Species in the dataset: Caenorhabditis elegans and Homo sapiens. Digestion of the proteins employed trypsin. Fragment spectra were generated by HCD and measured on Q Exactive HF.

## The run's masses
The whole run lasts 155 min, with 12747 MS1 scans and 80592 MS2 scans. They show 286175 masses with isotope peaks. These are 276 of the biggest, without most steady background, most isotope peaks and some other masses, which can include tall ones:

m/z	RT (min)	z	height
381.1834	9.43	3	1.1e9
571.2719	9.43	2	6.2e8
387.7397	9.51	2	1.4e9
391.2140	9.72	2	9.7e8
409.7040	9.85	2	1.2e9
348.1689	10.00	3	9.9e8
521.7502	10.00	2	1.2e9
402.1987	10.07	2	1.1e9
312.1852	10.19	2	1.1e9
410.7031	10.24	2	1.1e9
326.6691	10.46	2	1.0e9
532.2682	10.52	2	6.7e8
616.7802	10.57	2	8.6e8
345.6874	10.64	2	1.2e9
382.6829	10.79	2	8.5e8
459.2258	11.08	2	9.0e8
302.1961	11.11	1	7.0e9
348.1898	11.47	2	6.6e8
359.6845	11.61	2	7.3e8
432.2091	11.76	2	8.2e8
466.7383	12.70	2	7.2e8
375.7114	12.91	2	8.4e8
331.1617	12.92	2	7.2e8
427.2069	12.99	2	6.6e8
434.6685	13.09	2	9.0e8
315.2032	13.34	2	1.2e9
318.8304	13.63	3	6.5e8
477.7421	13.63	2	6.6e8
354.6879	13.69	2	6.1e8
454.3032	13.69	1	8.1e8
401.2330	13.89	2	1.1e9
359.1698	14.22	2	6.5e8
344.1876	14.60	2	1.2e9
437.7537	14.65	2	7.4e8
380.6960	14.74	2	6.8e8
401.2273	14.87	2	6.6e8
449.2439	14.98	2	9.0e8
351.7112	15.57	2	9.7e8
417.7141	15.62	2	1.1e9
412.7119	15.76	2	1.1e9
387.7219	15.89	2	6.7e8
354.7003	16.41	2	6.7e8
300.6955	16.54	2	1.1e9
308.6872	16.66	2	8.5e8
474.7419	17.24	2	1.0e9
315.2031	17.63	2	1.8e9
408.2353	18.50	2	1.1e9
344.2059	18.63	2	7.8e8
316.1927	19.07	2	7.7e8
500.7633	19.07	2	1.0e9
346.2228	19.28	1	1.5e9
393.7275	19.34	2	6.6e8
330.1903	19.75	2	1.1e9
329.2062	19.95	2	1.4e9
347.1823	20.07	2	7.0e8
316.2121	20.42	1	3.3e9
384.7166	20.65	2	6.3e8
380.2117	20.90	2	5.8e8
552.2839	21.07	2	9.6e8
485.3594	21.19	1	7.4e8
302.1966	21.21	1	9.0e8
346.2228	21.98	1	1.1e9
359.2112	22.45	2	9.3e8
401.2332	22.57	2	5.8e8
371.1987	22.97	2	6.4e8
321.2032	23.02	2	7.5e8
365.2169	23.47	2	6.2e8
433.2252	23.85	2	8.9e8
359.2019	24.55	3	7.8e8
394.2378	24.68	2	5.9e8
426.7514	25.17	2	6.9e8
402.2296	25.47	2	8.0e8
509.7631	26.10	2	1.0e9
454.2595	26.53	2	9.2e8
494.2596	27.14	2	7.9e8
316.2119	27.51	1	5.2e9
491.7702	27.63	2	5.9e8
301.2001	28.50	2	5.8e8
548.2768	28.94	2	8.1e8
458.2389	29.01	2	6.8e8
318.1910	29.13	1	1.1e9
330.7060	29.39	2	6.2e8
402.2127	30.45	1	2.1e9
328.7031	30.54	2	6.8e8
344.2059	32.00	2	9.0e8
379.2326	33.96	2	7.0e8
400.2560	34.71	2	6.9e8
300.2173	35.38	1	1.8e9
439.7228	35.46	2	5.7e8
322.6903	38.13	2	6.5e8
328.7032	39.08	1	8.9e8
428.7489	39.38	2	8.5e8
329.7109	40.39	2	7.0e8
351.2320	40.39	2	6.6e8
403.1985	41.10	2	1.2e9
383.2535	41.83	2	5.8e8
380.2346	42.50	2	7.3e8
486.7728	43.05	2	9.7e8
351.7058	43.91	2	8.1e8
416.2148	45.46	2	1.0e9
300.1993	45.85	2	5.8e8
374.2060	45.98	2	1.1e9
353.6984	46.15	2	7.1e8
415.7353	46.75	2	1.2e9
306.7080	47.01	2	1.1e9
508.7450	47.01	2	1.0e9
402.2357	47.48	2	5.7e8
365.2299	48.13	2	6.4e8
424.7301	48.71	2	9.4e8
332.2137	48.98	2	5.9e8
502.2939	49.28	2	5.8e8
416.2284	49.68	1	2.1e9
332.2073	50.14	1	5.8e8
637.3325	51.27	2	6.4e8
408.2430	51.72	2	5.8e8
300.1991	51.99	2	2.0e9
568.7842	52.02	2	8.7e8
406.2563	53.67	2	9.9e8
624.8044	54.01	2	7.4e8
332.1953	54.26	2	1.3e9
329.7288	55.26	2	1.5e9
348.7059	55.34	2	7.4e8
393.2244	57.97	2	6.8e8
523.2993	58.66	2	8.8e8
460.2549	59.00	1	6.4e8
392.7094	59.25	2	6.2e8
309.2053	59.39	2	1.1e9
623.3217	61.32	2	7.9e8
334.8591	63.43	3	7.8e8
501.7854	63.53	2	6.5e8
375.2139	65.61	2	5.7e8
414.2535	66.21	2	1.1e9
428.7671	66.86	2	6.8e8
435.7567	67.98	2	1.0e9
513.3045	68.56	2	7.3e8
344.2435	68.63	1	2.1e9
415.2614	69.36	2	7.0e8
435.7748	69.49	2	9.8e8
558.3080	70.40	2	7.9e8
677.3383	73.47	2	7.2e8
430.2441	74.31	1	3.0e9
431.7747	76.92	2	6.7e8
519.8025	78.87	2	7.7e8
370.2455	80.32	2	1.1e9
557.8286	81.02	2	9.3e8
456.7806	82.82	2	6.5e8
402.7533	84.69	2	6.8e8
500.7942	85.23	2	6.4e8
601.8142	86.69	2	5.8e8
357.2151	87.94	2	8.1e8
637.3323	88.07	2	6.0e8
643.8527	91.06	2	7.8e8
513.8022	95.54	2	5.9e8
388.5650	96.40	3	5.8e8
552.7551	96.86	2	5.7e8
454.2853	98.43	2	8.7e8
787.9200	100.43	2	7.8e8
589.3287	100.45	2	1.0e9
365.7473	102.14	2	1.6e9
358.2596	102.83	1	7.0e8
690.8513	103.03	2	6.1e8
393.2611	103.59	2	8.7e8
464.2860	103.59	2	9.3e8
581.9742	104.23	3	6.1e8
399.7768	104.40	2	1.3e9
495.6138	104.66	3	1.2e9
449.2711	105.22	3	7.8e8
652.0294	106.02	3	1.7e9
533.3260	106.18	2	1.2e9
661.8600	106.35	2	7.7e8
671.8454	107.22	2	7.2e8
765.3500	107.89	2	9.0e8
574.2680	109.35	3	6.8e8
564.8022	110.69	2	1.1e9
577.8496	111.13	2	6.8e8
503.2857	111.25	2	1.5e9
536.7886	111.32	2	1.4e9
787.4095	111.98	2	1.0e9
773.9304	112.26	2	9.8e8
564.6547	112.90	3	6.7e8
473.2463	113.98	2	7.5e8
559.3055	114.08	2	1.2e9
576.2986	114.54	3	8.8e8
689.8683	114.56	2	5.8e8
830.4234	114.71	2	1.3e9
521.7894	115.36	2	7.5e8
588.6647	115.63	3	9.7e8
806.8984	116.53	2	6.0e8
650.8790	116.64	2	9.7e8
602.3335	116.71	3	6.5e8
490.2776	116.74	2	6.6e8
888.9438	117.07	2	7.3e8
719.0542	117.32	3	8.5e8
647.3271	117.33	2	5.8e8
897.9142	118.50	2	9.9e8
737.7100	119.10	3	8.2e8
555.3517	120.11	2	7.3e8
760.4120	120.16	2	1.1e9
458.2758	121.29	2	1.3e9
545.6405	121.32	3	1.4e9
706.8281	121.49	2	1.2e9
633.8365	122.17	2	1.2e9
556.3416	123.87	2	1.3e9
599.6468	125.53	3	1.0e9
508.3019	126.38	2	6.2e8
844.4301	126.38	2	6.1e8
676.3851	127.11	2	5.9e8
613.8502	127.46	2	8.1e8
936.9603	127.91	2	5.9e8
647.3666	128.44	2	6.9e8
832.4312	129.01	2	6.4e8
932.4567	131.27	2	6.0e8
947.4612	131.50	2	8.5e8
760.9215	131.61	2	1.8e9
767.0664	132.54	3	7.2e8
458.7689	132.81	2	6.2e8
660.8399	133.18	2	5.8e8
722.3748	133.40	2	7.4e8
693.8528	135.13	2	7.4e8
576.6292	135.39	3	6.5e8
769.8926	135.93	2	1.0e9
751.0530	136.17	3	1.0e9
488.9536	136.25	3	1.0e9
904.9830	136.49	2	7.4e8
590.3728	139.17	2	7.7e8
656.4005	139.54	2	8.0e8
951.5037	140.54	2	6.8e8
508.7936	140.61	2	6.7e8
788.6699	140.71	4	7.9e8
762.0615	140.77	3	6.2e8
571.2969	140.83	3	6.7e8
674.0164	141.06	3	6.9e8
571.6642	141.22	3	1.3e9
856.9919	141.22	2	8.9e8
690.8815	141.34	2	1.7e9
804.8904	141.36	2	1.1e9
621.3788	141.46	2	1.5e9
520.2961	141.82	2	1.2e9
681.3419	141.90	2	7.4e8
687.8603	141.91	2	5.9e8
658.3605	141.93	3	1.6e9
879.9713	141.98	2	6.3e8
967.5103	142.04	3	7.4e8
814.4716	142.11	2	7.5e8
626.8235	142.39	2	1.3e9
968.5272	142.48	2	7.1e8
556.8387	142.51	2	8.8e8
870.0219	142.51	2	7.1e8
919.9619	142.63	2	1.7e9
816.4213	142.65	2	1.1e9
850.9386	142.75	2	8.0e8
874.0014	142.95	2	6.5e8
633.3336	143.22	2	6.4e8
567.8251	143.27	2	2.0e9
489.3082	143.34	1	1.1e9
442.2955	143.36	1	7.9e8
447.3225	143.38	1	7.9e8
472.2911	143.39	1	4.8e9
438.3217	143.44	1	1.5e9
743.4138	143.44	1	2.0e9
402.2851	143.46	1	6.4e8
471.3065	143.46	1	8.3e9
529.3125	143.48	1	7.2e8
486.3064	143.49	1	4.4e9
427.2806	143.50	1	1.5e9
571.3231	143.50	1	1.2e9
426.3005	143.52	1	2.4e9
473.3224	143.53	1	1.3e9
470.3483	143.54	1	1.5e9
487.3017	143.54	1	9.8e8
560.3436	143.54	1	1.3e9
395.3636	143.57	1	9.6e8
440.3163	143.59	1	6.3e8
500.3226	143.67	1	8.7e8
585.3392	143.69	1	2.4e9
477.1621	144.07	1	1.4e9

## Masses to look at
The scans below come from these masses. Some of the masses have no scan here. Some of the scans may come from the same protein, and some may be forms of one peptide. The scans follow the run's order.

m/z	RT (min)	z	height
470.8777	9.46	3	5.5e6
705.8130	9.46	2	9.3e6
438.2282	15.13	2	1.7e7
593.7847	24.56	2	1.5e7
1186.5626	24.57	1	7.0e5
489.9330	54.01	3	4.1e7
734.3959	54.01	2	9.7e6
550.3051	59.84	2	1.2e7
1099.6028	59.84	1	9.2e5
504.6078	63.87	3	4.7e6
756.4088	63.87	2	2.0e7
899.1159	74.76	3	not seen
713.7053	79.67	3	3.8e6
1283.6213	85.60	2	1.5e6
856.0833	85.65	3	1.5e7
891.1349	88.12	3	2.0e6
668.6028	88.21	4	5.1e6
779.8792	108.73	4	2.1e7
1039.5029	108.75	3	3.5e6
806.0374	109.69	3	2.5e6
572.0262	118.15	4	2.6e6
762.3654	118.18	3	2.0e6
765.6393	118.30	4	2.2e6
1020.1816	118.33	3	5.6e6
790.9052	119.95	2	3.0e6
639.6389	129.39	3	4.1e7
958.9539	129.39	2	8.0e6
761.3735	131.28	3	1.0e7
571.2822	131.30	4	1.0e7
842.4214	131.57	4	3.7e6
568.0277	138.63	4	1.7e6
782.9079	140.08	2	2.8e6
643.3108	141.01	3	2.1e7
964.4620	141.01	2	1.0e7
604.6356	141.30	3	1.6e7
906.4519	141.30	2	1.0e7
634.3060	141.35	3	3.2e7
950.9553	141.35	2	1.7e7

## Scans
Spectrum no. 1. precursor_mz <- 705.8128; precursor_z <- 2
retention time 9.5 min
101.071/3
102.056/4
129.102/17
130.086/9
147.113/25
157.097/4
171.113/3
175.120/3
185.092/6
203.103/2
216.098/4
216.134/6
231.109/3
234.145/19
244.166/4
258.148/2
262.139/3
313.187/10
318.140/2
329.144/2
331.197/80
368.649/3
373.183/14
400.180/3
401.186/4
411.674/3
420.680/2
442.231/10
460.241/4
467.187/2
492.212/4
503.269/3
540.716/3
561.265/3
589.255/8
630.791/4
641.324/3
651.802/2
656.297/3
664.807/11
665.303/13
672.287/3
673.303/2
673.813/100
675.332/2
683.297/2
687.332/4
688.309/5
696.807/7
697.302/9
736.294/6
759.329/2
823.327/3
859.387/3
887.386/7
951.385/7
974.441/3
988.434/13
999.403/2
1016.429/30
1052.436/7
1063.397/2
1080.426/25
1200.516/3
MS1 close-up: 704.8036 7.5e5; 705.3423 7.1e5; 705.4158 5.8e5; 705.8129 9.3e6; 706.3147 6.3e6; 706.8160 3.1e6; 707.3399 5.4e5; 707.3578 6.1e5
Marked peaks:
ion	m/z
y1	147.113
y2	234.145
y3	331.197
y4	460.241
y6	675.332
b3	373.183
b5	589.255
b6	736.294
b6++	368.649
b7	823.327
b8	951.385
b9	1080.426
b9++	540.716
y1-H2O	129.102
y1-NH3	130.086
y2-H2O	216.134
y3-H2O	313.187
y4-H2O	442.231
y9-CH4SO	974.441
b7-CH4SO	759.329
b8-CH4SO	887.386
b8-H2O++	467.187
b9-CH4SO	1016.429
b9-NH3	1063.397
b11-CH4SO	1200.516
a5	561.265
a9	1052.436
precursor-CH4SO++	673.813
precursor-H2O++	696.807
precursor-NH3++	697.302
int(PS-CO)	157.097
int(PS)	185.092
int(SQ)	216.098
imm(Q)	101.071
imm(E)	102.056
Putative peptide: RTDSEM(+15.99)SQEPSK (confident)
Source protein: Nucleolar protein 16 (CELE_F49E2.5, A0A4V0IJD5)

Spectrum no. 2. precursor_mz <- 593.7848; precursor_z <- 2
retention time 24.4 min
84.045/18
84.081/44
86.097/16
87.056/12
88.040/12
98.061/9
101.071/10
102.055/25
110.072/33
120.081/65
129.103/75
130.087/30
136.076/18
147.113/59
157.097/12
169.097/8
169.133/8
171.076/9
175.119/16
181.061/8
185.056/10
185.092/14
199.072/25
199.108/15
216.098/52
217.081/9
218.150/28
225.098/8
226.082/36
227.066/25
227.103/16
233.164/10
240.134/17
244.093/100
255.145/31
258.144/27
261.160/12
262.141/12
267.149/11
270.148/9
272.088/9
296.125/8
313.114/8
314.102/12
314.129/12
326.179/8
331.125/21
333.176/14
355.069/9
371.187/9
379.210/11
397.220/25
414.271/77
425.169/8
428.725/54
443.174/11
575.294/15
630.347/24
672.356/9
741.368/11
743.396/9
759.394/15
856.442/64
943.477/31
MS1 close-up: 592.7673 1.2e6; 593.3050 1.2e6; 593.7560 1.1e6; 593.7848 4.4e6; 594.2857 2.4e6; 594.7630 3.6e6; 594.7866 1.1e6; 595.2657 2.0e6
Marked peaks:
ion	m/z
y1	147.113
y2	218.150
y4	414.271
y6	630.347
y7	759.394
y8	856.442
y8++	428.725
y9	943.477
b2	244.093
b3	331.125
y1-H2O	129.103
y1-NH3	130.087
b2-H2O	226.082
b2-NH3	227.066
b3-H2O	313.114
b3-NH3	314.102
a1	87.056
a2	216.098
int(SP-CO)	157.097
int(SP)	185.092
int(ES-H2O)	199.072
int(PE-CO)	199.108
int(ES)	217.081
int(PE)	227.103
int(ESPE)	443.174
imm(E-H2O)	84.045
imm(K-NH3)	84.081
imm(E)	102.055
Putative peptide: NESPESEPVAK (confident)
Source protein: Nucleolar protein 16 (CELE_F49E2.5, A0A4V0IJD5)

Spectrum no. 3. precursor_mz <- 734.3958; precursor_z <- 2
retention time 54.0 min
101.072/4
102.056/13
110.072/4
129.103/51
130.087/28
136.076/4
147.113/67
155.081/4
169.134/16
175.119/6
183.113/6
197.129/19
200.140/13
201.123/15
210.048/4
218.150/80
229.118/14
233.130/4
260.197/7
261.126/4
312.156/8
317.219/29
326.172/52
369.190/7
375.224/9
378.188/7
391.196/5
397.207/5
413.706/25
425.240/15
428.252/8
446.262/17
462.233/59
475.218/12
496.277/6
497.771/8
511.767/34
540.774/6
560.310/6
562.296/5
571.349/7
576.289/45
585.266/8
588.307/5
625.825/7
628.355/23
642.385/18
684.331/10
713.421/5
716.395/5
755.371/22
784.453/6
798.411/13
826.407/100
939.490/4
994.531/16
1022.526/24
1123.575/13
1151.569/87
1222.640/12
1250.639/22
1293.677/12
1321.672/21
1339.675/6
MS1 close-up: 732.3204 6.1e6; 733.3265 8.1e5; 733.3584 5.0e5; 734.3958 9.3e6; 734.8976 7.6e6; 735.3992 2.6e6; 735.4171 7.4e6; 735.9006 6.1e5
Marked peaks:
ion	m/z
y1	147.113
y2	218.150
y3	317.219
y4	446.262
y6	642.385
y7	713.421
y8	784.453
y12++	628.355
b3	369.190
b5	585.266
b6	684.331
b7	755.371
b7++	378.188
b8	826.407
b8++	413.706
b9++	462.233
b10	1022.526
b10++	511.767
b11	1151.569
b11++	576.289
b12	1250.639
b12++	625.825
b13	1321.672
y1-H2O	129.103
y1-NH3	130.087
y2-H2O	200.140
y2-NH3	201.123
y4-H2O	428.252
a8	798.411
a10	994.531
a11	1123.575
a12	1222.640
a13	1293.677
int(PV-CO)	169.134
int(PV)	197.129
int(EV)	229.118
int(PVE)	326.172
int(APVE)	397.207
int(PVEV)	425.240
int(PVEVA)	496.277
imm(E)	102.056
Putative peptide: PDRSEVAAPVEVAK (confident)
Source protein: Nucleolar protein 16 (CELE_F49E2.5, A0A4V0IJD5)

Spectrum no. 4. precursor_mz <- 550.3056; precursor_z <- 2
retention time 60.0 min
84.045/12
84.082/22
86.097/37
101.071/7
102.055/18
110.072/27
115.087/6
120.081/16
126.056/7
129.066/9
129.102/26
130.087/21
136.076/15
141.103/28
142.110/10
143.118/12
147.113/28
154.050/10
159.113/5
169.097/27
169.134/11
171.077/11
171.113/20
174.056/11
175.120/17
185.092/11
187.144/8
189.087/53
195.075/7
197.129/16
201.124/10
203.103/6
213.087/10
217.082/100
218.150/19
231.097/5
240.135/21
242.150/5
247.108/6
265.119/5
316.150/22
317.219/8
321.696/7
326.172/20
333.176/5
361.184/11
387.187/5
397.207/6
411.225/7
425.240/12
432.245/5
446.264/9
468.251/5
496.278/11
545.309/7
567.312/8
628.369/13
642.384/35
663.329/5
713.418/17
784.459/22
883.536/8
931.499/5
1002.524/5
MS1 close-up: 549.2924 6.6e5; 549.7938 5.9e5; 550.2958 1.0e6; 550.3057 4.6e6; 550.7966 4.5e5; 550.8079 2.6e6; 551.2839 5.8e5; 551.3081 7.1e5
Against scan 3, this peptide measures about 368.18 Da lighter. Shared peaks include that scan's y1, y2, y3, y4, y6, y7 and y8. Shifted by that mass: scan 3's b5 to 217.082 (b2 here), b6 to 316.150 (b3 here), b7 to 387.187 (b4 here).
Marked peaks:
ion	m/z
y1	147.113
y2	218.150
y3	317.219
y4	446.264
y6	642.384
y6++	321.696
y7	713.418
y8	784.459
b2	217.082
b3	316.150
b4	387.187
y1-H2O	129.102
y1-NH3	130.087
y2-NH3	201.124
a2	189.087
int(AAP)	240.135
int(VAA)	242.150
int(PVE)	326.172
int(APVE)	397.207
int(PVEV)	425.240
int(PVEVA)	496.278
imm(E-H2O)	84.045
imm(K-NH3)	84.082
imm(E)	102.055
Putative peptide: SEVAAPVEVAK (confident)
Source protein: Nucleolar protein 16 (CELE_F49E2.5, A0A4V0IJD5)

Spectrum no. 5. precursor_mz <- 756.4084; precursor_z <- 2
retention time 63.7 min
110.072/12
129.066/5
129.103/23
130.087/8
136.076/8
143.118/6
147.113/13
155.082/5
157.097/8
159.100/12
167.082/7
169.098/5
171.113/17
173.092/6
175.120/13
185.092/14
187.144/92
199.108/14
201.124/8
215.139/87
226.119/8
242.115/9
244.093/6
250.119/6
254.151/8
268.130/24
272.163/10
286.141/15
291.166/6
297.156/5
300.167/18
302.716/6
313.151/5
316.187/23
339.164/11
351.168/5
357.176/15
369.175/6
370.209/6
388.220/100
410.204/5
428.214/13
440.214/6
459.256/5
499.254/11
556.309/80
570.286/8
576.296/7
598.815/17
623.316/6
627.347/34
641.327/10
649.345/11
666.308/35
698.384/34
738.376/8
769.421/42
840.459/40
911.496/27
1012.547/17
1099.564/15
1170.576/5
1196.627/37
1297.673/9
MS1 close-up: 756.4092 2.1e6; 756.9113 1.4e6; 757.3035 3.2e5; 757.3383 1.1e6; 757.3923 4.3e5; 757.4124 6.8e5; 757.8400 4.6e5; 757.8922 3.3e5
Marked peaks:
ion	m/z
y1	147.113
y3	291.166
y4	388.220
y5	459.256
y6	556.309
y7	627.347
y8	698.384
y9	769.421
y10	840.459
y11	911.496
y12	1012.547
y14	1196.627
y14++	598.815
y15	1297.673
y15++	649.345
b2	215.139
b3	316.187
y1-H2O	129.103
y1-NH3	130.087
y4-H2O	370.209
a2	187.144
int(PG)	155.082
int(PS-CO)	157.097
int(PS-H2O)	167.082
int(AP)	169.098
int(TP-CO)	171.113
int(TA)	173.092
int(PS)	185.092
int(TP)	199.108
int(APG)	226.119
int(PGS)	242.115
int(TPS-H2O)	268.130
int(TPS)	286.141
int(APGS)	313.151
int(PSTA)	357.176
int(PAPGS)	410.204
int(PSTAA)	428.214
int(PSTAAA)	499.254
Putative peptide: TITPSTAAAAAPAPGSK (confident)
Source protein: Nucleolar protein 16 (CELE_F49E2.5, A0A4V0IJD5)

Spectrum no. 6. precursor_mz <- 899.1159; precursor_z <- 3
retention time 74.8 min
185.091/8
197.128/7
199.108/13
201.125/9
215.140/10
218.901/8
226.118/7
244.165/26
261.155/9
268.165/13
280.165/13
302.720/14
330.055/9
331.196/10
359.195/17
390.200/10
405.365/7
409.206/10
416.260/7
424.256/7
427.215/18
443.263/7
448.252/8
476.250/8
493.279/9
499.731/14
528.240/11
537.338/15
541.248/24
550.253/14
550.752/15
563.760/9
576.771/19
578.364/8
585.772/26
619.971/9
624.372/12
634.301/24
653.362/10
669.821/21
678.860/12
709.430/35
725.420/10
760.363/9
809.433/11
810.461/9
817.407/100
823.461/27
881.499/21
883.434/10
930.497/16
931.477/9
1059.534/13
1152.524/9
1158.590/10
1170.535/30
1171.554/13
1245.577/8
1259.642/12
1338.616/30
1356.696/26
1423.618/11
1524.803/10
Marked peaks:
ion	m/z
y3	261.155
y4	390.200
y8	817.407
y8++	409.206
y9	930.497
y10	1059.534
y11	1158.590
y12	1259.642
y13	1356.696
y13++	678.860
y15	1524.803
b5	443.263
b9	883.434
b10++	499.731
b11++	550.253
b12	1170.535
b12++	585.772
b13++	634.301
b14	1338.616
b14++	669.821
b11-H2O++	541.248
b12-H2O	1152.524
b12-H2O++	576.771
b16-NH3++	760.363
int(PT)	199.108
int(IS)	201.125
int(PQ)	226.118
b11++ isotope	550.752
Putative peptide: KGSGISESHDTAPAPTVEIPQTTEGGK at M+1 (confident)
Source protein: Nucleolar protein 16 (CELE_F49E2.5, A0A4V0IJD5)

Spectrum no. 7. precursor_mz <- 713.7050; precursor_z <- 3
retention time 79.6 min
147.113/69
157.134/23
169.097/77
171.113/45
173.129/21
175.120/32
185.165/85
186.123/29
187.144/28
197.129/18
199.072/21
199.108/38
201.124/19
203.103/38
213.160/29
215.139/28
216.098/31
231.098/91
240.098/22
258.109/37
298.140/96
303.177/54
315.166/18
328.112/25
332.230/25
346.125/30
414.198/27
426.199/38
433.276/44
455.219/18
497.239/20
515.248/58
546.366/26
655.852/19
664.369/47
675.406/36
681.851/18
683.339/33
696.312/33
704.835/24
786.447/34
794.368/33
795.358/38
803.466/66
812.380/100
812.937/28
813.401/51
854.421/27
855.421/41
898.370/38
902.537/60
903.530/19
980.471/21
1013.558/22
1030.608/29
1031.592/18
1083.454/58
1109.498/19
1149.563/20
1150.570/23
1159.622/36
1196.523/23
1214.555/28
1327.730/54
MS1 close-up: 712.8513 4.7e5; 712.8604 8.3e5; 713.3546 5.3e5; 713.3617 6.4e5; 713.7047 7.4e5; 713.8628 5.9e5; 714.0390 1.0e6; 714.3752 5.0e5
Marked peaks:
ion	m/z
y1	147.113
y3	332.230
y4	433.276
y5	546.366
y6	675.406
y7	803.466
y8	902.537
y9	1030.608
y10	1159.622
y12	1327.730
y12++	664.369
y15++	812.937
b2	199.108
b4	414.198
b5	515.248
b7	683.339
b8	812.380
b10	980.471
b11	1109.498
y7-NH3	786.447
y9-NH3	1013.558
y12-NH3++	655.852
b5-H2O	497.239
b8-H2O	794.368
b8-NH3	795.358
a2	171.113
int(PA)	169.097
int(GK)	186.123
int(IT-CO)	187.144
int(IT-H2O)	197.129
int(IT)	215.139
int(TN)	216.098
int(EQ-H2O)	240.098
int(EQ)	258.109
int(PAE)	298.140
int(PAEQ)	426.199
Putative peptide: TPTNTPAEPAEQVQEITGKK (confident)
Source protein: Nucleolar protein 16 (CELE_F49E2.5, A0A4V0IJD5)

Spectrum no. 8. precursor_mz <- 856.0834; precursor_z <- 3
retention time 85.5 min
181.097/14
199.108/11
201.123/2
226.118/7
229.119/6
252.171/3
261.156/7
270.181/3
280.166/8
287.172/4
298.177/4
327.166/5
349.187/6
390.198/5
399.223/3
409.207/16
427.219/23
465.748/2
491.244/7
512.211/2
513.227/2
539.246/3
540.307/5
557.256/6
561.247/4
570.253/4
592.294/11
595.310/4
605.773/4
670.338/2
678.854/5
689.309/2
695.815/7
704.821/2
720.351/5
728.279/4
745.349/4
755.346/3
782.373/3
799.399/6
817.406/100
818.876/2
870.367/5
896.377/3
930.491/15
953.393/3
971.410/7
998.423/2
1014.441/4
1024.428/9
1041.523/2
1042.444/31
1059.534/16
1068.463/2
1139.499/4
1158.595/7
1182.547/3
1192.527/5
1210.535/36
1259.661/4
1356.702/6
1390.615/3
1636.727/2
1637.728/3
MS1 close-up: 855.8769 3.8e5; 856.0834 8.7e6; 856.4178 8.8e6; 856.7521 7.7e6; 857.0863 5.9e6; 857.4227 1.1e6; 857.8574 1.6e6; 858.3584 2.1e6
Marked peaks:
ion	m/z
y3	261.156
y4	390.198
y5	491.244
y6	592.294
y7	720.351
y8	817.406
y8++	409.207
y9	930.491
y9++	465.748
y10	1059.534
y11	1158.595
y12	1259.661
y13	1356.702
y13++	678.854
b9	870.367
b10	971.410
b11	1042.444
b12	1139.499
b12++	570.253
b13	1210.535
b13++	605.773
b15++	704.821
b17++	818.876
y8-H2O	799.399
y10-H2O	1041.523
y13-NH3++	670.338
b6-H2O	513.227
b10-H2O	953.393
b11-H2O	1024.428
b12-H2O++	561.247
b13-H2O	1192.527
b15-H2O	1390.615
b15-H2O++	695.815
b16-H2O++	745.349
a13	1182.547
int(PT-H2O)	181.097
int(PT)	199.108
int(IS)	201.123
int(PQ)	226.118
int(VE)	229.119
int(PTV-H2O)	280.166
int(PTV)	298.177
int(PQT)	327.166
int(PTVE)	427.219
int(PTVEI)	540.307
int(PQTTE)	557.256
int(PAPTVE)	595.310
Putative peptide: GSGISESHDTAPAPTVEIPQTTEGGK (confident)
Source protein: Nucleolar protein 16 (CELE_F49E2.5, A0A4V0IJD5)

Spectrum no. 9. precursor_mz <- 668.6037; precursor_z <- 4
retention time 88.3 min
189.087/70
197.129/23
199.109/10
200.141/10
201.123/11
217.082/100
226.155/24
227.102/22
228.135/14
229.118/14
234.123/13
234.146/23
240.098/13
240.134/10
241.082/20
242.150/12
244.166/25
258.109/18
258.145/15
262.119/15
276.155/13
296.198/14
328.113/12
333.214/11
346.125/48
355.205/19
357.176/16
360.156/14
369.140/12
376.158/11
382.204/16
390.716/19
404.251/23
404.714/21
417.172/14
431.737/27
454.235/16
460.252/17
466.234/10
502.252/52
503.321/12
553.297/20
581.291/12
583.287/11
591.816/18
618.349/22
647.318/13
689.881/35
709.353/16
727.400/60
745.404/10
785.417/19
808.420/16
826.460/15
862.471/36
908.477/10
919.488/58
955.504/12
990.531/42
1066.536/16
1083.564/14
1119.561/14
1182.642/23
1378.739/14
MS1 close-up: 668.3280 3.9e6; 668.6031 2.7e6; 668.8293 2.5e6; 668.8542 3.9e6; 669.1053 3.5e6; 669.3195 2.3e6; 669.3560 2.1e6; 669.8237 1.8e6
Marked peaks:
ion	m/z
y2	276.155
y4	502.252
y6	727.400
y7	826.460
y8	955.504
y9	1083.564
y10	1182.642
y10++	591.816
y12	1378.739
y12++	689.881
y12+++	460.252
b2	227.102
b3	355.205
b5	581.291
b6	709.353
b7	808.420
b7++	404.714
b10++	583.287
b11++	647.318
y2-H2O	258.145
y9-NH3	1066.536
y13-NH3++	745.404
a2	199.109
a5	553.297
int(PVV)	296.198
int(EQV)	357.176
Putative peptide: PEKPEQVVEEQPVVQEVPKPEEK (confident)
Source protein: Nucleolar protein 16 (CELE_F49E2.5, A0A4V0IJD5)

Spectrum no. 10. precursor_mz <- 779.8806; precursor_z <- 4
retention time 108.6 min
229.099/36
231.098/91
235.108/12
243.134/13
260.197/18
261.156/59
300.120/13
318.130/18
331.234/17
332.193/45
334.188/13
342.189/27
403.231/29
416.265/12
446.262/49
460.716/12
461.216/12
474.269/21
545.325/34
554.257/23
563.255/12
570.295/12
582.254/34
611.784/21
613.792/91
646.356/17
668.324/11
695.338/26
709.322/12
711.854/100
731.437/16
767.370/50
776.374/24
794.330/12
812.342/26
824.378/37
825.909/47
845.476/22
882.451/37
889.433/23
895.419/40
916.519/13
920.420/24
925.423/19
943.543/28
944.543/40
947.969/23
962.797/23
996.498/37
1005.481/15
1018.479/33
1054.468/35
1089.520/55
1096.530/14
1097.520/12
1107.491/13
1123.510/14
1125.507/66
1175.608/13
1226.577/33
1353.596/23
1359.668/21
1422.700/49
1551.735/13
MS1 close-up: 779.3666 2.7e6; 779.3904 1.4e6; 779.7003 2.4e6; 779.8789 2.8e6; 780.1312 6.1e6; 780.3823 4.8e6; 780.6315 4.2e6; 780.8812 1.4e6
Marked peaks:
ion	m/z
y3	261.156
y4	332.193
y5	403.231
y6	474.269
y8	646.356
y10	889.433
y11	1018.479
y12	1089.520
y13	1226.577
y13++	613.792
y15	1422.700
y15++	711.854
y16	1551.735
y16++	776.374
y17++	825.909
y18++	882.451
y19++	947.969
y20++	996.498
y22++	1096.530
y28+++	962.797
b2	231.098
b3	318.130
b7	812.342
b8	925.423
b9	1054.468
b10	1125.507
b10++	563.255
b11++	611.784
b12	1353.596
b22+++	824.378
y16-H2O++	767.370
b3-H2O	300.120
b7-H2O	794.330
b10-H2O	1107.491
b10-H2O++	554.257
b18-H2O++	1005.481
int(PM)	229.099
int(IE)	243.134
int(PVH)	334.188
int(PMIVE)	570.295
Putative peptide: TESVEEHIEAPMIVEPVHAENETAAAAGGK (confident)
Source protein: Nucleolar protein 16 (CELE_F49E2.5, A0A4V0IJD5)

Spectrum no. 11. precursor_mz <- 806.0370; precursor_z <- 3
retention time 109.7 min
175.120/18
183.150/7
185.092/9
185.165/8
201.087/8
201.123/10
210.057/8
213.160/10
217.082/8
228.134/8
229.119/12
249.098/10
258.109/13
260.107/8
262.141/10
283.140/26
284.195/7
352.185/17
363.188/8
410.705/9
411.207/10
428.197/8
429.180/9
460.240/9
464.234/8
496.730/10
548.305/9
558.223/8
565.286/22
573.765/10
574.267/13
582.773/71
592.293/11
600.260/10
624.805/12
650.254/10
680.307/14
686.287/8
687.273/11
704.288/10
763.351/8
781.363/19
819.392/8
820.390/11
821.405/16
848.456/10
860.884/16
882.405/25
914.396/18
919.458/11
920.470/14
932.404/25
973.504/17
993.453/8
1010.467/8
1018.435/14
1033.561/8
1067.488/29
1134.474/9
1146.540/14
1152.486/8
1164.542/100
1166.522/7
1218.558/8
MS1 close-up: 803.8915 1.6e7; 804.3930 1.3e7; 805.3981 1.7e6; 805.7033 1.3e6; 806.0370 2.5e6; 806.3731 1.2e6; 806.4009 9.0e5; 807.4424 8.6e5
Marked peaks:
ion	m/z
y2	262.141
y3	363.188
y4	464.234
y5	565.286
y6	680.307
y7	781.363
y8	882.405
y9	1010.467
y10	1067.488
y11	1164.542
y11++	582.773
b2	260.107
b6	704.288
b8	932.404
b10	1152.486
y7-H2O	763.351
y9-NH3	993.453
y9-H2O++	496.730
y11-H2O	1146.540
y11-H2O++	573.765
y11-NH3++	574.267
b4-H2O	428.197
b4-NH3	429.180
b5-NH3	558.223
b6-H2O	686.287
b6-NH3	687.273
b8-H2O	914.396
b10-H2O	1134.474
int(VE-CO)	201.123
int(TD)	217.082
int(VE)	229.119
int(PGQ)	283.140
int(PGQTTD)	600.260
Putative peptide: QMSVEELDYGVPGQTTDTTTDK at M+1 (confident)
Source protein: Nucleolar protein 16 (CELE_F49E2.5, A0A4V0IJD5)

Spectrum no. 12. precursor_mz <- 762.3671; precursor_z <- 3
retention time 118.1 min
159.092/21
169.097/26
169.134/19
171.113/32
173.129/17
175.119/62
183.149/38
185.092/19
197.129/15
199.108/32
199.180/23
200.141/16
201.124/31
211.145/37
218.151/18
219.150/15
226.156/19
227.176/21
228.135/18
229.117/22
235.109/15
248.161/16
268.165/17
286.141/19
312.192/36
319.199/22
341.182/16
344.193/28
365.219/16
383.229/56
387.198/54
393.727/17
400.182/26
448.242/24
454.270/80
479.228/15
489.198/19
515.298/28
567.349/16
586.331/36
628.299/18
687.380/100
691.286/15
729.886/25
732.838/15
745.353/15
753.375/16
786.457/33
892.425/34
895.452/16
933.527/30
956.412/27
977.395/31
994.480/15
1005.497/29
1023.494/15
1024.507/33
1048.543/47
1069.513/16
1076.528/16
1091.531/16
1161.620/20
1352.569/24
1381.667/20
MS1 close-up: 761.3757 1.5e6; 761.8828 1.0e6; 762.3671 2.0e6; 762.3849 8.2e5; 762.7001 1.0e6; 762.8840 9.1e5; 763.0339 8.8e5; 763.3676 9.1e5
Marked peaks:
ion	m/z
y1	175.119
y3	387.198
y4	515.298
y5	586.331
y6	687.380
y6++	344.193
y7++	393.727
y9	1048.543
y10	1161.620
b2	226.156
b6	628.299
b9	977.395
b9++	489.198
b12	1352.569
int(KPD)	341.182
Putative peptide: KPTADDSM(+15.99)DFLDFVTAKPDR (confident)
Source protein: Nucleolar protein 16 (CELE_F49E2.5, A0A4V0IJD5)

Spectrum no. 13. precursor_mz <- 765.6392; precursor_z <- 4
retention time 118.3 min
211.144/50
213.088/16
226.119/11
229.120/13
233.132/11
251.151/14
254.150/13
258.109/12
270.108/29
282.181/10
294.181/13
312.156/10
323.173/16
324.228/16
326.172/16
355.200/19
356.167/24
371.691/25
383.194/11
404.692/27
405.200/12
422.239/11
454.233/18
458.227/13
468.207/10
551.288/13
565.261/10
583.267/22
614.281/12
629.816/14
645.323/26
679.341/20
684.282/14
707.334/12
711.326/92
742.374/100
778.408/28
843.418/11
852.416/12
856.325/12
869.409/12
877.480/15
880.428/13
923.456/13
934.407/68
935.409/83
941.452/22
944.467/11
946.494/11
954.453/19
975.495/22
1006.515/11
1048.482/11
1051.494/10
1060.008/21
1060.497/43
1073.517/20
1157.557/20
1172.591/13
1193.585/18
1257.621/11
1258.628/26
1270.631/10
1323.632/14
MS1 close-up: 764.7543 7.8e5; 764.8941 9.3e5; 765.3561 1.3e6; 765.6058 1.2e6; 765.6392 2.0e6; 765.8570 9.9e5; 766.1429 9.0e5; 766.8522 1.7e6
Marked peaks:
ion	m/z
y6	645.323
y7	742.374
y7++	371.691
y8	843.418
y9	944.467
y10	1073.517
y11	1172.591
y18++	975.495
b4	458.227
b9	941.452
b3-H2O	312.156
b8-H2O	852.416
b9-H2O	923.456
int(PPQ)	323.173
int(PVE)	326.172
int(PPQV)	422.239
int(EQPV)	454.233
int(PPQVEQ)	679.341
Putative peptide: VTEQPVESAPAPPQVEQVVETTPPASENK at M+1 (fairly confident)
Source protein: Nucleolar protein 16 (CELE_F49E2.5, A0A4V0IJD5)

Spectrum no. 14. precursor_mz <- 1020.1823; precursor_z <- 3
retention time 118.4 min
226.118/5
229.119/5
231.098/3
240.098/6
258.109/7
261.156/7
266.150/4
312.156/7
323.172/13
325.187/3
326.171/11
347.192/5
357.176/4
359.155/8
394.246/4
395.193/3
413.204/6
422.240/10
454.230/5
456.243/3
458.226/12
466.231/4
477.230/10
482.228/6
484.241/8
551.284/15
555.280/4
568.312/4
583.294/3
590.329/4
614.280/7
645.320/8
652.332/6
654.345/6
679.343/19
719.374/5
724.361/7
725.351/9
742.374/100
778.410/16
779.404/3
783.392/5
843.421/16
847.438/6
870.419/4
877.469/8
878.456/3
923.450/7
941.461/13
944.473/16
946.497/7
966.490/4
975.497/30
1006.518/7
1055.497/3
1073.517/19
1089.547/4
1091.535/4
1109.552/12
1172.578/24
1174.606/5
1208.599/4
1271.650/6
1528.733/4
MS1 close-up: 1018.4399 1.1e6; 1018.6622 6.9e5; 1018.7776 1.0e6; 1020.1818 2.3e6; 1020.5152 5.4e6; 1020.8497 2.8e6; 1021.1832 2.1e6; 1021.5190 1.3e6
Marked peaks:
ion	m/z
y2	261.156
y4	477.230
y6	645.320
y7	742.374
y8	843.421
y9	944.473
y10	1073.517
y11	1172.578
y12	1271.650
y14	1528.733
y16++	878.456
y18++	975.497
b4	458.226
b5	555.280
b6	654.345
b7	783.392
b8	870.419
b9	941.461
b11	1109.552
y7-H2O	724.361
y7-NH3	725.351
y8-H2O++	413.204
y10-H2O	1055.497
y18-H2O++	966.490
b3-H2O	312.156
b9-H2O	923.450
b11-H2O	1091.535
int(QP)	226.118
int(VE)	229.119
int(TE)	231.098
int(EQ-H2O)	240.098
int(EQ)	258.109
int(PAP)	266.150
int(PPQ)	323.172
int(QPV)	325.187
int(PVE)	326.171
int(QVE)	357.176
int(TEQ)	359.155
int(PPQV)	422.240
int(EQPV)	454.230
int(VEQV)	456.243
int(PPASE)	482.228
int(PVESA)	484.241
int(PPQVE)	551.284
int(PAPPQV)	590.329
int(PPQVEQ)	679.343
Putative peptide: VTEQPVESAPAPPQVEQVVETTPPASENK (confident)
Source protein: Nucleolar protein 16 (CELE_F49E2.5, A0A4V0IJD5)

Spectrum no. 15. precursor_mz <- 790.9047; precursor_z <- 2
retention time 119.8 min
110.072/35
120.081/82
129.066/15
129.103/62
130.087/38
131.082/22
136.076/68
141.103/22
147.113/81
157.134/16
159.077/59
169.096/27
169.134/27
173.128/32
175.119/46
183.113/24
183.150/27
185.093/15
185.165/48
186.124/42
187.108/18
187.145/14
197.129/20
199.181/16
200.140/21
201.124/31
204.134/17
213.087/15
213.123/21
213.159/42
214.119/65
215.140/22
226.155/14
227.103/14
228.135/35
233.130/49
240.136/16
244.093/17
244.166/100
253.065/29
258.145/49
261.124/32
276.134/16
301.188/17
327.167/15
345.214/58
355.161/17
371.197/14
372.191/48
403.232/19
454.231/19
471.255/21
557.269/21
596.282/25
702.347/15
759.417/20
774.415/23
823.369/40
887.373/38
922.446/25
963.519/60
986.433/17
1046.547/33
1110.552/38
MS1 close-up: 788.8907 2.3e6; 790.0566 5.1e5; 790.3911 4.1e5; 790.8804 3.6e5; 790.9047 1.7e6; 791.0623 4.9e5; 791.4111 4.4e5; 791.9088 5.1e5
Marked peaks:
ion	m/z
y1	147.113
y2	244.166
y3	345.214
y7	759.417
y9	963.519
y10	1110.552
b2	159.077
b3	258.145
b4	372.191
b5	471.255
y1-H2O	129.103
y1-NH3	130.087
y2-H2O	226.155
y10-CH4SO	1046.547
b3-H2O	240.136
b4-NH3	355.161
b5-NH3	454.231
a2	131.082
imm(F)	120.081
Putative peptide: SAVNVM(+15.99)GFSDIVTPK (confident)
Source protein: Nucleolar protein 16 (CELE_F49E2.5, A0A4V0IJD5)

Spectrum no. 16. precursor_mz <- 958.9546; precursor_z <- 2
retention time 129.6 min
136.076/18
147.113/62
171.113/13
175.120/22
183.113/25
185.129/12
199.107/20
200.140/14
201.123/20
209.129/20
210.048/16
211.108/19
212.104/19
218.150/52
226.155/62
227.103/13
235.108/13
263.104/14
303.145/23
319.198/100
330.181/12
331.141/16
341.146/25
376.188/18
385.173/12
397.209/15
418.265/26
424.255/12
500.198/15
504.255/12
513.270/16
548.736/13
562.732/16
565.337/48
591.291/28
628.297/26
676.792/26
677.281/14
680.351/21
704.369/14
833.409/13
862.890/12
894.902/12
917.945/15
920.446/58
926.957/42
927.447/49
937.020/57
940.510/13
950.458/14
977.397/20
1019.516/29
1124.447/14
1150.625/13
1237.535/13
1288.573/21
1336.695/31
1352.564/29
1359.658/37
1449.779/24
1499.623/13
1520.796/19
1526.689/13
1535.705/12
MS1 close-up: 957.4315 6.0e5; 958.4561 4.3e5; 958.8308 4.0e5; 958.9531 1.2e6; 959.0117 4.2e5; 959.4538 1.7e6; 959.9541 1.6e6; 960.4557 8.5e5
Relative to scan 12, the neutral mass is about 368.18 Da lighter. Recurring here: scan 12's b2, b6, b9 and b12. Shifted by that mass: scan 12's y4 to 147.113 (y1 here), y5 to 218.150 (y2 here), y6 to 319.198 (y3 here), y9 to 680.351 (y6 here).
Marked peaks:
ion	m/z
y1	147.113
y2	218.150
y3	319.198
y4	418.265
y5	565.337
y6	680.351
y8	940.510
y16++	894.902
b2	226.155
b5	513.270
b6	628.297
b9	977.397
b10	1124.447
b10++	562.732
b11	1237.535
b12	1352.564
b12++	676.792
b13	1499.623
y2-H2O	200.140
y2-NH3	201.123
b2-NH3	209.129
b12-CH4SO	1288.573
precursor-CH4SO++	926.957
int(PT-CO)	171.113
int(PT)	199.107
int(DF-CO)	235.108
int(DF)	263.104
int(DFL)	376.188
int(PTAD)	385.173
int(PTADD)	500.198
Putative peptide: KPTADDSM(+15.99)DFLDFVTAK (confident)
Source protein: Nucleolar protein 16 (CELE_F49E2.5, A0A4V0IJD5)

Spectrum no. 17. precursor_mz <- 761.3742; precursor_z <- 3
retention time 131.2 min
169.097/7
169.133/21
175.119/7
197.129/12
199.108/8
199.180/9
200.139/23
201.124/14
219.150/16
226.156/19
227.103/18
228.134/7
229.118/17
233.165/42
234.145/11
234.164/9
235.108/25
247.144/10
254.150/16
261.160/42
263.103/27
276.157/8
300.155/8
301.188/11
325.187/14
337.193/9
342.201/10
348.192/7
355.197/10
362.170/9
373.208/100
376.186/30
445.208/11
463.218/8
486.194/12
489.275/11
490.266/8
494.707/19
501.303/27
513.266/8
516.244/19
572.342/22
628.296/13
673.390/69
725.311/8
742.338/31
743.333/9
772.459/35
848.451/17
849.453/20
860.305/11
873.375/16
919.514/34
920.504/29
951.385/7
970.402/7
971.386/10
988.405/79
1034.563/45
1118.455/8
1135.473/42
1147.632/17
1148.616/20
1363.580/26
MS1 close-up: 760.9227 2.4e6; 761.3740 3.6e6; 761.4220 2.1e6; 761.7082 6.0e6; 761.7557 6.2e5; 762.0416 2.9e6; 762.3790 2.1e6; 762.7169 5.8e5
Marked peaks:
ion	m/z
y2	276.157
y3	373.208
y4	501.303
y5	572.342
y6	673.390
y6++	337.193
y7	772.459
y8	919.514
y9	1034.563
y10	1147.632
b2	226.156
b5	513.266
b6	628.296
b7	742.338
b8	873.375
b9	988.405
b9++	494.707
b10	1135.473
b12	1363.580
y3-H2O	355.197
b7-NH3	725.311
b9-H2O	970.402
b9-NH3	971.386
b9-NH3++	486.194
b10-NH3	1118.455
int(PT)	199.108
int(AK)	200.139
int(VT)	201.124
int(FV-CO)	219.150
int(PE)	227.103
int(LD)	229.118
int(FL-CO)	233.165
int(DF-CO)	235.108
int(FV)	247.144
int(FL)	261.160
int(DF)	263.103
int(TAK)	301.188
int(FVT)	348.192
int(DFV)	362.170
int(DFL)	376.186
int(DFVT)	463.218
Putative peptide: KPTADDNMDFLDFVTAKPEK (confident)
Source protein: Nucleolar protein 16 (CELE_F49E2.5, A0A4V0IJD5)

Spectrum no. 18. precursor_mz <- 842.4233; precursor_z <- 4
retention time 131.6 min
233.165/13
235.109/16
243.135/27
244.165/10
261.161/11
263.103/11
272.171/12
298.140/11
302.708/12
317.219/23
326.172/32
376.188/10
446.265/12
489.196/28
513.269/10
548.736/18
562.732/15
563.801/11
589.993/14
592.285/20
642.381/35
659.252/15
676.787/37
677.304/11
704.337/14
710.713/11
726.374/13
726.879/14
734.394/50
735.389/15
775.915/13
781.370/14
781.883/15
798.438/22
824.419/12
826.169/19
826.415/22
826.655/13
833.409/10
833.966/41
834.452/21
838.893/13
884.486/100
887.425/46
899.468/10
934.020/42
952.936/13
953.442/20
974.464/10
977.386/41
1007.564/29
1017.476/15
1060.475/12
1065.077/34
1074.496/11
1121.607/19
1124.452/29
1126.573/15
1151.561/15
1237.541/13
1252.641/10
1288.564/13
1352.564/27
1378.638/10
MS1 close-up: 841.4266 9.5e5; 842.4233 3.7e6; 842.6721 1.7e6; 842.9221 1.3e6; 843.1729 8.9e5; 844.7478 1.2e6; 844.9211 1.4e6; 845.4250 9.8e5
Marked peaks:
ion	m/z
y3	317.219
y4	446.265
y6	642.381
y14++	734.394
y15++	798.438
y16++	833.966
y17++	884.486
y17+++	589.993
y18++	934.020
y19++	1007.564
y20++	1065.077
y21++	1121.607
y23++	1252.641
b5	513.269
b9	977.386
b9++	489.196
b10	1124.452
b10++	562.732
b11	1237.541
b12	1352.564
b12++	676.787
b19+++	704.337
b12-CH4SO	1288.564
precursor-CH4SO++++	826.169
int(FL-CO)	233.165
int(DF-CO)	235.109
int(FL)	261.161
int(DF)	263.103
int(PVE)	326.172
int(DFL)	376.188
precursor-CH4SO++++ isotope	826.415
Putative peptide: KPTADDSM(+15.99)DFLDFVTAKPDRSEVAAPVEVAK at M+1 (fairly confident)
Source protein: Nucleolar protein 16 (CELE_F49E2.5, A0A4V0IJD5)

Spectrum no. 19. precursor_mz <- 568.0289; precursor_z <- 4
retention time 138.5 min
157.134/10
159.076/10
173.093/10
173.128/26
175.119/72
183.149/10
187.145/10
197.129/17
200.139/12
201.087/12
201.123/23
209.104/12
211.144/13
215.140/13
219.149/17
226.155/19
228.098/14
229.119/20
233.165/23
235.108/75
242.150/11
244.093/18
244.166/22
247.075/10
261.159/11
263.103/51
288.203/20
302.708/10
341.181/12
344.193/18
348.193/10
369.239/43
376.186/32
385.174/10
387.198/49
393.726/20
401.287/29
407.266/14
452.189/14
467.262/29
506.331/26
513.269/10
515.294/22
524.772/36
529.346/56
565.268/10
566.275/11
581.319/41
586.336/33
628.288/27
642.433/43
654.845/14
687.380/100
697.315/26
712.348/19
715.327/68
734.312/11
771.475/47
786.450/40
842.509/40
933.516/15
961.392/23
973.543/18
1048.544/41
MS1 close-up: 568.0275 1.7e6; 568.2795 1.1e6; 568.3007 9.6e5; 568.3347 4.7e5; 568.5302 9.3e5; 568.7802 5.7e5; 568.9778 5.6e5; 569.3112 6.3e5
Compared with scan 12, the neutral mass is about 15.99 Da lighter. Recurring here: scan 12's y1, y3, y4, y5, y6, y6++, y7++ and y9. Moved by the same mass: scan 12's b9 to 961.392.
Marked peaks:
ion	m/z
y1	175.119
y3	387.198
y4	515.294
y5	586.336
y6	687.380
y6++	344.193
y7	786.450
y7++	393.726
y8	933.516
y8++	467.262
y9	1048.544
y9++	524.772
y10++	581.319
y11++	654.845
b2	226.155
b5	513.269
b6	628.288
b7	715.327
b9	961.392
b7-H2O	697.315
int(TA)	173.093
int(VT-CO)	173.128
int(AK)	200.139
int(VT)	201.123
int(LD)	229.119
int(FL-CO)	233.165
int(DF-CO)	235.108
int(MD)	247.075
int(FL)	261.159
int(DF)	263.103
int(KPD)	341.181
int(FVT)	348.193
int(DFL)	376.186
int(PTAD)	385.174
Putative peptide: KPTADDSMDFLDFVTAKPDR (confident)
Source protein: Nucleolar protein 16 (CELE_F49E2.5, A0A4V0IJD5)

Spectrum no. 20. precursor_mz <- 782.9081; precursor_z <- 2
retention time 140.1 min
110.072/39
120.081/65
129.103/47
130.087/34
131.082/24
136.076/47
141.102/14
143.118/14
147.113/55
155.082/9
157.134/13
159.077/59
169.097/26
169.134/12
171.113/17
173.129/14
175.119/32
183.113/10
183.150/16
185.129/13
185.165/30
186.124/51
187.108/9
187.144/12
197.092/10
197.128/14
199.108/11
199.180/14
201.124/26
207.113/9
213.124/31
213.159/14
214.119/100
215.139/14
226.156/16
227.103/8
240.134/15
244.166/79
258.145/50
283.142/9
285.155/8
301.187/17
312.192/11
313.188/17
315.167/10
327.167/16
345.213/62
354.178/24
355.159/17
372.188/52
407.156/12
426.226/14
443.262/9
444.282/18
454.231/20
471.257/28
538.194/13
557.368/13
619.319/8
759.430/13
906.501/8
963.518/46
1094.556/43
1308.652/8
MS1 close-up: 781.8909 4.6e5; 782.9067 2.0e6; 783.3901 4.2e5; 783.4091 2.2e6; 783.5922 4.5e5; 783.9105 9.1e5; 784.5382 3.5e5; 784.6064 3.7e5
Compared with scan 15, the neutral mass is about 15.99 Da lighter. Shared peaks include scan 15's b3, b4, b5, y1, y2, y3, y7 and y9. Shifted by that mass: scan 15's y10 to 1094.556.
Marked peaks:
ion	m/z
y1	147.113
y2	244.166
y3	345.213
y4	444.282
y5	557.368
y7	759.430
y8	906.501
y9	963.518
y10	1094.556
b2	159.077
b3	258.145
b4	372.188
b5	471.257
y1-H2O	129.103
y1-NH3	130.087
y2-H2O	226.156
b3-H2O	240.134
b4-H2O	354.178
b4-NH3	355.159
b5-NH3	454.231
a2	131.082
a5	443.262
int(AV-CO)	143.118
int(AV)	171.113
int(VT-CO)	173.129
int(VT-H2O)	183.113
int(IV-CO)	185.165
int(VN-CO)	186.124
int(TP)	199.108
int(VT)	201.124
int(IV)	213.159
int(VN)	214.119
int(AVN)	285.155
int(VNV)	313.188
int(GFSD)	407.156
imm(F)	120.081
Putative peptide: SAVNVMGFSDIVTPK (confident)
Source protein: Nucleolar protein 16 (CELE_F49E2.5, A0A4V0IJD5)

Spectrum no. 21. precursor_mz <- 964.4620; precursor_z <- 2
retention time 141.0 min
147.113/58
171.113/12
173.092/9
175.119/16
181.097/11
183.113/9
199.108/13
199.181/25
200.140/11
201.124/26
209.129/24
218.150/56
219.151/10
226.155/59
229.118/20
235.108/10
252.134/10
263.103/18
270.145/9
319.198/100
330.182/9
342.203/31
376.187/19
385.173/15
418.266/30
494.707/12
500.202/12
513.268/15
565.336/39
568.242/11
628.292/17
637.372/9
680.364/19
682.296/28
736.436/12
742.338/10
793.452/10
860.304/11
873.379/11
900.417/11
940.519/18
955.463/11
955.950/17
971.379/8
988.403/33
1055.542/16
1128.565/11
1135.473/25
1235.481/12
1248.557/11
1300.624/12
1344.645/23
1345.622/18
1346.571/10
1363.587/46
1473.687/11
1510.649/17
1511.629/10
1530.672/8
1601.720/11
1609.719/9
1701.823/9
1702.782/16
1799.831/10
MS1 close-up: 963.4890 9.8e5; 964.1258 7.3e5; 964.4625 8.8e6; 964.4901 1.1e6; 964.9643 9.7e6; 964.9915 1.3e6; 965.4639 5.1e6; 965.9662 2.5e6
Against scan 17, this peptide measures about 354.19 Da lighter. The peaks in common include that scan's b5, b6, b7, b8, b9, b9++, b10 and b12. Shifted by that mass: that scan's y4 to 147.113 (y1 here), y5 to 218.150 (y2 here), y6 to 319.198 (y3 here), y7 to 418.266 (y4 here), y8 to 565.336 (y5 here).
Marked peaks:
ion	m/z
y1	147.113
y2	218.150
y3	319.198
y4	418.266
y5	565.336
y6	680.364
y7	793.452
y8	940.519
y9	1055.542
y11	1300.624
y13	1530.672
y14	1601.720
y15	1702.782
y16	1799.831
y16++	900.417
b2	226.155
b5	513.268
b6	628.292
b7	742.338
b8	873.379
b9	988.403
b9++	494.707
b10	1135.473
b10++	568.242
b11	1248.557
b12	1363.587
b12++	682.296
b13	1510.649
b14	1609.719
y2-H2O	200.140
y2-NH3	201.124
b2-NH3	209.129
b9-NH3	971.379
b12-NH3	1346.571
precursor-H2O++	955.463
precursor-NH3++	955.950
int(PT-CO)	171.113
int(TA)	173.092
int(PT-H2O)	181.097
int(PT)	199.108
int(LD)	229.118
int(DF-CO)	235.108
int(PTA-H2O)	252.134
int(DF)	263.103
int(PTA)	270.145
int(DFL)	376.187
int(PTAD)	385.173
int(PTADD)	500.202
y2 isotope	219.151
Putative peptide: KPTADDNMDFLDFVTAK (confident)
Source protein: Nucleolar protein 16 (CELE_F49E2.5, A0A4V0IJD5)

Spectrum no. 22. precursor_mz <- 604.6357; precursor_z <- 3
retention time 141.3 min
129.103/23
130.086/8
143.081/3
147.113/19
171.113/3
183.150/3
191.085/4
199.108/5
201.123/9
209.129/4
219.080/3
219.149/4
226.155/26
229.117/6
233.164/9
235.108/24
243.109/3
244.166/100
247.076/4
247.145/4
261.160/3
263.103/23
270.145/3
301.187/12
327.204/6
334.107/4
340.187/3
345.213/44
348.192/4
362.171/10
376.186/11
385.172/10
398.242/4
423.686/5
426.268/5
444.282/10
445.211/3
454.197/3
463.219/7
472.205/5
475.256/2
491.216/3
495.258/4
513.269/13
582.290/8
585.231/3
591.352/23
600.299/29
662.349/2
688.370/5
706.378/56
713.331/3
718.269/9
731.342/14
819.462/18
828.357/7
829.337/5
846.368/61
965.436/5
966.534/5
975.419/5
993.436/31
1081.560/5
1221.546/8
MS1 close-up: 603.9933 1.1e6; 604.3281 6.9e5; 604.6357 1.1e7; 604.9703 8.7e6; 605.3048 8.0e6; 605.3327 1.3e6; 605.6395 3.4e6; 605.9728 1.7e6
Marked peaks:
ion	m/z
y1	147.113
y2	244.166
y3	345.213
y4	444.282
y5	591.352
y6	706.378
y7	819.462
y8	966.534
y9	1081.560
b2	226.155
b3	327.204
b4	398.242
b5	513.269
b6	600.299
b7	731.342
b8	846.368
b8++	423.686
b9	993.436
b11	1221.546
y1-H2O	129.103
y1-NH3	130.086
y4-H2O	426.268
y6-H2O	688.370
y8-NH3++	475.256
b2-NH3	209.129
b5-H2O	495.258
b6-H2O	582.290
b7-H2O	713.331
b8-H2O	828.357
b8-NH3	829.337
b9-H2O	975.419
a9	965.436
int(PT-CO)	171.113
int(SM-CO)	191.085
int(PT)	199.108
int(VT)	201.123
int(SM)	219.080
int(FV-CO)	219.149
int(LD)	229.117
int(FL-CO)	233.164
int(DF-CO)	235.108
int(MD)	247.076
int(FV)	247.145
int(FL)	261.160
int(DF)	263.103
int(PTA)	270.145
int(DSM)	334.107
int(FVT)	348.192
int(DFV)	362.171
int(DFL)	376.186
int(PTAD)	385.172
int(DFVT)	463.219
int(PTADS)	472.205
int(DFLD)	491.216
Putative peptide: KPTADSMDFLDFVTPK (confident)
Source protein: Nucleolar protein 16 (CELE_F49E2.5, A0A4V0IJD5)

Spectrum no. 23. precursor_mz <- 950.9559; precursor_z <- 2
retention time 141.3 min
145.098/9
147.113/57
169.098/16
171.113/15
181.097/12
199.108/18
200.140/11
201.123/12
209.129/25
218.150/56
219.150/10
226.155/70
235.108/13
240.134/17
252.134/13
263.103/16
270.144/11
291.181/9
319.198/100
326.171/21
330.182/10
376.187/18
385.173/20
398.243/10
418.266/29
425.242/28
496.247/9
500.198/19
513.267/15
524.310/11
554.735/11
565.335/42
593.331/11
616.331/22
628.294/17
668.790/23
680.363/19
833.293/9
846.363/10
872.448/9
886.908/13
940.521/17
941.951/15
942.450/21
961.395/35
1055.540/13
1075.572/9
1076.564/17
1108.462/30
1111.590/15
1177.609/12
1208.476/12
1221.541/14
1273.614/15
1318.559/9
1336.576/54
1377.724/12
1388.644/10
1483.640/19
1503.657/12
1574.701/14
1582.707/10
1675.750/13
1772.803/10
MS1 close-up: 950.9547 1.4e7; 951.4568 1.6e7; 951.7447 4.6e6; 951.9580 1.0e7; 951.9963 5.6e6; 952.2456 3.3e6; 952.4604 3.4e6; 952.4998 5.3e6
Against scan 16, this peptide measures about 16.00 Da lighter. Recurring here: scan 16's b6, y1, y2, y3, y4, y5, y6 and y8. Shifted by that mass, divided by the ion's charge: that scan's b9 to 961.395, b10 to 1108.462, b10++ to 554.735, b11 to 1221.541, b12 to 1336.576.
Marked peaks:
ion	m/z
y1	147.113
y2	218.150
y3	319.198
y4	418.266
y5	565.335
y6	680.363
y8	940.521
y9	1055.540
y11	1273.614
y12	1388.644
y13	1503.657
y14	1574.701
y15	1675.750
y16	1772.803
y16++	886.908
b2	226.155
b4	398.243
b5	513.267
b6	628.294
b8	846.363
b9	961.395
b10	1108.462
b10++	554.735
b11	1221.541
b12	1336.576
b12++	668.790
b13	1483.640
b14	1582.707
y2-H2O	200.140
y2-NH3	201.123
b2-NH3	209.129
b12-H2O	1318.559
precursor-H2O++	941.951
precursor-NH3++	942.450
int(PT-CO)	171.113
int(PT-H2O)	181.097
int(PT)	199.108
int(DF-CO)	235.108
int(PTA-H2O)	252.134
int(DF)	263.103
int(PTA)	270.144
int(DFL)	376.187
int(PTAD)	385.173
int(PTADD)	500.198
Putative peptide: KPTADDSMDFLDFVTAK (confident)
Source protein: Nucleolar protein 16 (CELE_F49E2.5, A0A4V0IJD5)

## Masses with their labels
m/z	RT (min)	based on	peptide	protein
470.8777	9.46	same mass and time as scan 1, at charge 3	RTDSEM(+15.99)SQEPSK	Nucleolar protein 16 (A0A4V0IJD5)
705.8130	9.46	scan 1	RTDSEM(+15.99)SQEPSK	Nucleolar protein 16 (A0A4V0IJD5)
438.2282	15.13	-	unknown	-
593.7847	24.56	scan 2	NESPESEPVAK	Nucleolar protein 16 (A0A4V0IJD5)
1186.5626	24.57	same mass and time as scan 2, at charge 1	NESPESEPVAK	Nucleolar protein 16 (A0A4V0IJD5)
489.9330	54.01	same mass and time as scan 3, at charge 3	PDRSEVAAPVEVAK	Nucleolar protein 16 (A0A4V0IJD5)
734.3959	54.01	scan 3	PDRSEVAAPVEVAK	Nucleolar protein 16 (A0A4V0IJD5)
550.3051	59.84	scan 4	SEVAAPVEVAK	Nucleolar protein 16 (A0A4V0IJD5)
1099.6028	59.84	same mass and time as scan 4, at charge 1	SEVAAPVEVAK	Nucleolar protein 16 (A0A4V0IJD5)
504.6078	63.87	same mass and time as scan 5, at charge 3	TITPSTAAAAAPAPGSK	Nucleolar protein 16 (A0A4V0IJD5)
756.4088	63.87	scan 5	TITPSTAAAAAPAPGSK	Nucleolar protein 16 (A0A4V0IJD5)
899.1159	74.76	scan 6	KGSGISESHDTAPAPTVEIPQTTEGGK at M+1	Nucleolar protein 16 (A0A4V0IJD5)
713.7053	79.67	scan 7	TPTNTPAEPAEQVQEITGKK	Nucleolar protein 16 (A0A4V0IJD5)
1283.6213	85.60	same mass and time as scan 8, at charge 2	GSGISESHDTAPAPTVEIPQTTEGGK	Nucleolar protein 16 (A0A4V0IJD5)
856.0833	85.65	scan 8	GSGISESHDTAPAPTVEIPQTTEGGK	Nucleolar protein 16 (A0A4V0IJD5)
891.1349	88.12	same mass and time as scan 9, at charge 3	PEKPEQVVEEQPVVQEVPKPEEK	Nucleolar protein 16 (A0A4V0IJD5)
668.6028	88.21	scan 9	PEKPEQVVEEQPVVQEVPKPEEK	Nucleolar protein 16 (A0A4V0IJD5)
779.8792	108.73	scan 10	TESVEEHIEAPMIVEPVHAENETAAAAGGK	Nucleolar protein 16 (A0A4V0IJD5)
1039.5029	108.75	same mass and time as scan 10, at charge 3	TESVEEHIEAPMIVEPVHAENETAAAAGGK	Nucleolar protein 16 (A0A4V0IJD5)
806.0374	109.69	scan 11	QMSVEELDYGVPGQTTDTTTDK at M+1	Nucleolar protein 16 (A0A4V0IJD5)
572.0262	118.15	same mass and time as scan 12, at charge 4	KPTADDSM(+15.99)DFLDFVTAKPDR	Nucleolar protein 16 (A0A4V0IJD5)
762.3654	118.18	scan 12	KPTADDSM(+15.99)DFLDFVTAKPDR	Nucleolar protein 16 (A0A4V0IJD5)
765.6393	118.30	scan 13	VTEQPVESAPAPPQVEQVVETTPPASENK at M+1	Nucleolar protein 16 (A0A4V0IJD5)
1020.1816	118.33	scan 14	VTEQPVESAPAPPQVEQVVETTPPASENK	Nucleolar protein 16 (A0A4V0IJD5)
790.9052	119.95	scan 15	SAVNVM(+15.99)GFSDIVTPK	Nucleolar protein 16 (A0A4V0IJD5)
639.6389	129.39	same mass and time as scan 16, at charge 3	KPTADDSM(+15.99)DFLDFVTAK	Nucleolar protein 16 (A0A4V0IJD5)
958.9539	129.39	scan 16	KPTADDSM(+15.99)DFLDFVTAK	Nucleolar protein 16 (A0A4V0IJD5)
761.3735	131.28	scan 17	KPTADDNMDFLDFVTAKPEK	Nucleolar protein 16 (A0A4V0IJD5)
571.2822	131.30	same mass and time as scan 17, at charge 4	KPTADDNMDFLDFVTAKPEK	Nucleolar protein 16 (A0A4V0IJD5)
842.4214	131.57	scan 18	KPTADDSM(+15.99)DFLDFVTAKPDRSEVAAPVEVAK at M+1	Nucleolar protein 16 (A0A4V0IJD5)
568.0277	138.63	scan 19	KPTADDSMDFLDFVTAKPDR	Nucleolar protein 16 (A0A4V0IJD5)
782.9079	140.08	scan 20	SAVNVMGFSDIVTPK	Nucleolar protein 16 (A0A4V0IJD5)
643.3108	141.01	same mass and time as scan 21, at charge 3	KPTADDNMDFLDFVTAK	Nucleolar protein 16 (A0A4V0IJD5)
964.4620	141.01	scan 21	KPTADDNMDFLDFVTAK	Nucleolar protein 16 (A0A4V0IJD5)
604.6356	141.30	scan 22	KPTADSMDFLDFVTPK	Nucleolar protein 16 (A0A4V0IJD5)
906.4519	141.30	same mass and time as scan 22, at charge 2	KPTADSMDFLDFVTPK	Nucleolar protein 16 (A0A4V0IJD5)
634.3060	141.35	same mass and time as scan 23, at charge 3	KPTADDSMDFLDFVTAK	Nucleolar protein 16 (A0A4V0IJD5)
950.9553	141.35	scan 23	KPTADDSMDFLDFVTAK	Nucleolar protein 16 (A0A4V0IJD5)

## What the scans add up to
- Scans 1, 2, 3, 4, 5, 6, 7, 8, 9, 10, 11, 12, 13, 14, 15, 16, 17, 18, 19, 20, 21, 22 and 23: 19 peptides of Nucleolar protein 16 (CELE_F49E2.5, A0A4V0IJD5). These scans cover residues 196-215, 322-338, 392-420, 448-478, 584-606, 623-633, 643-657, 692-707, 782-793, 819-868, 907-923, 982-1008 and 1029-1050 of its 1285 residues.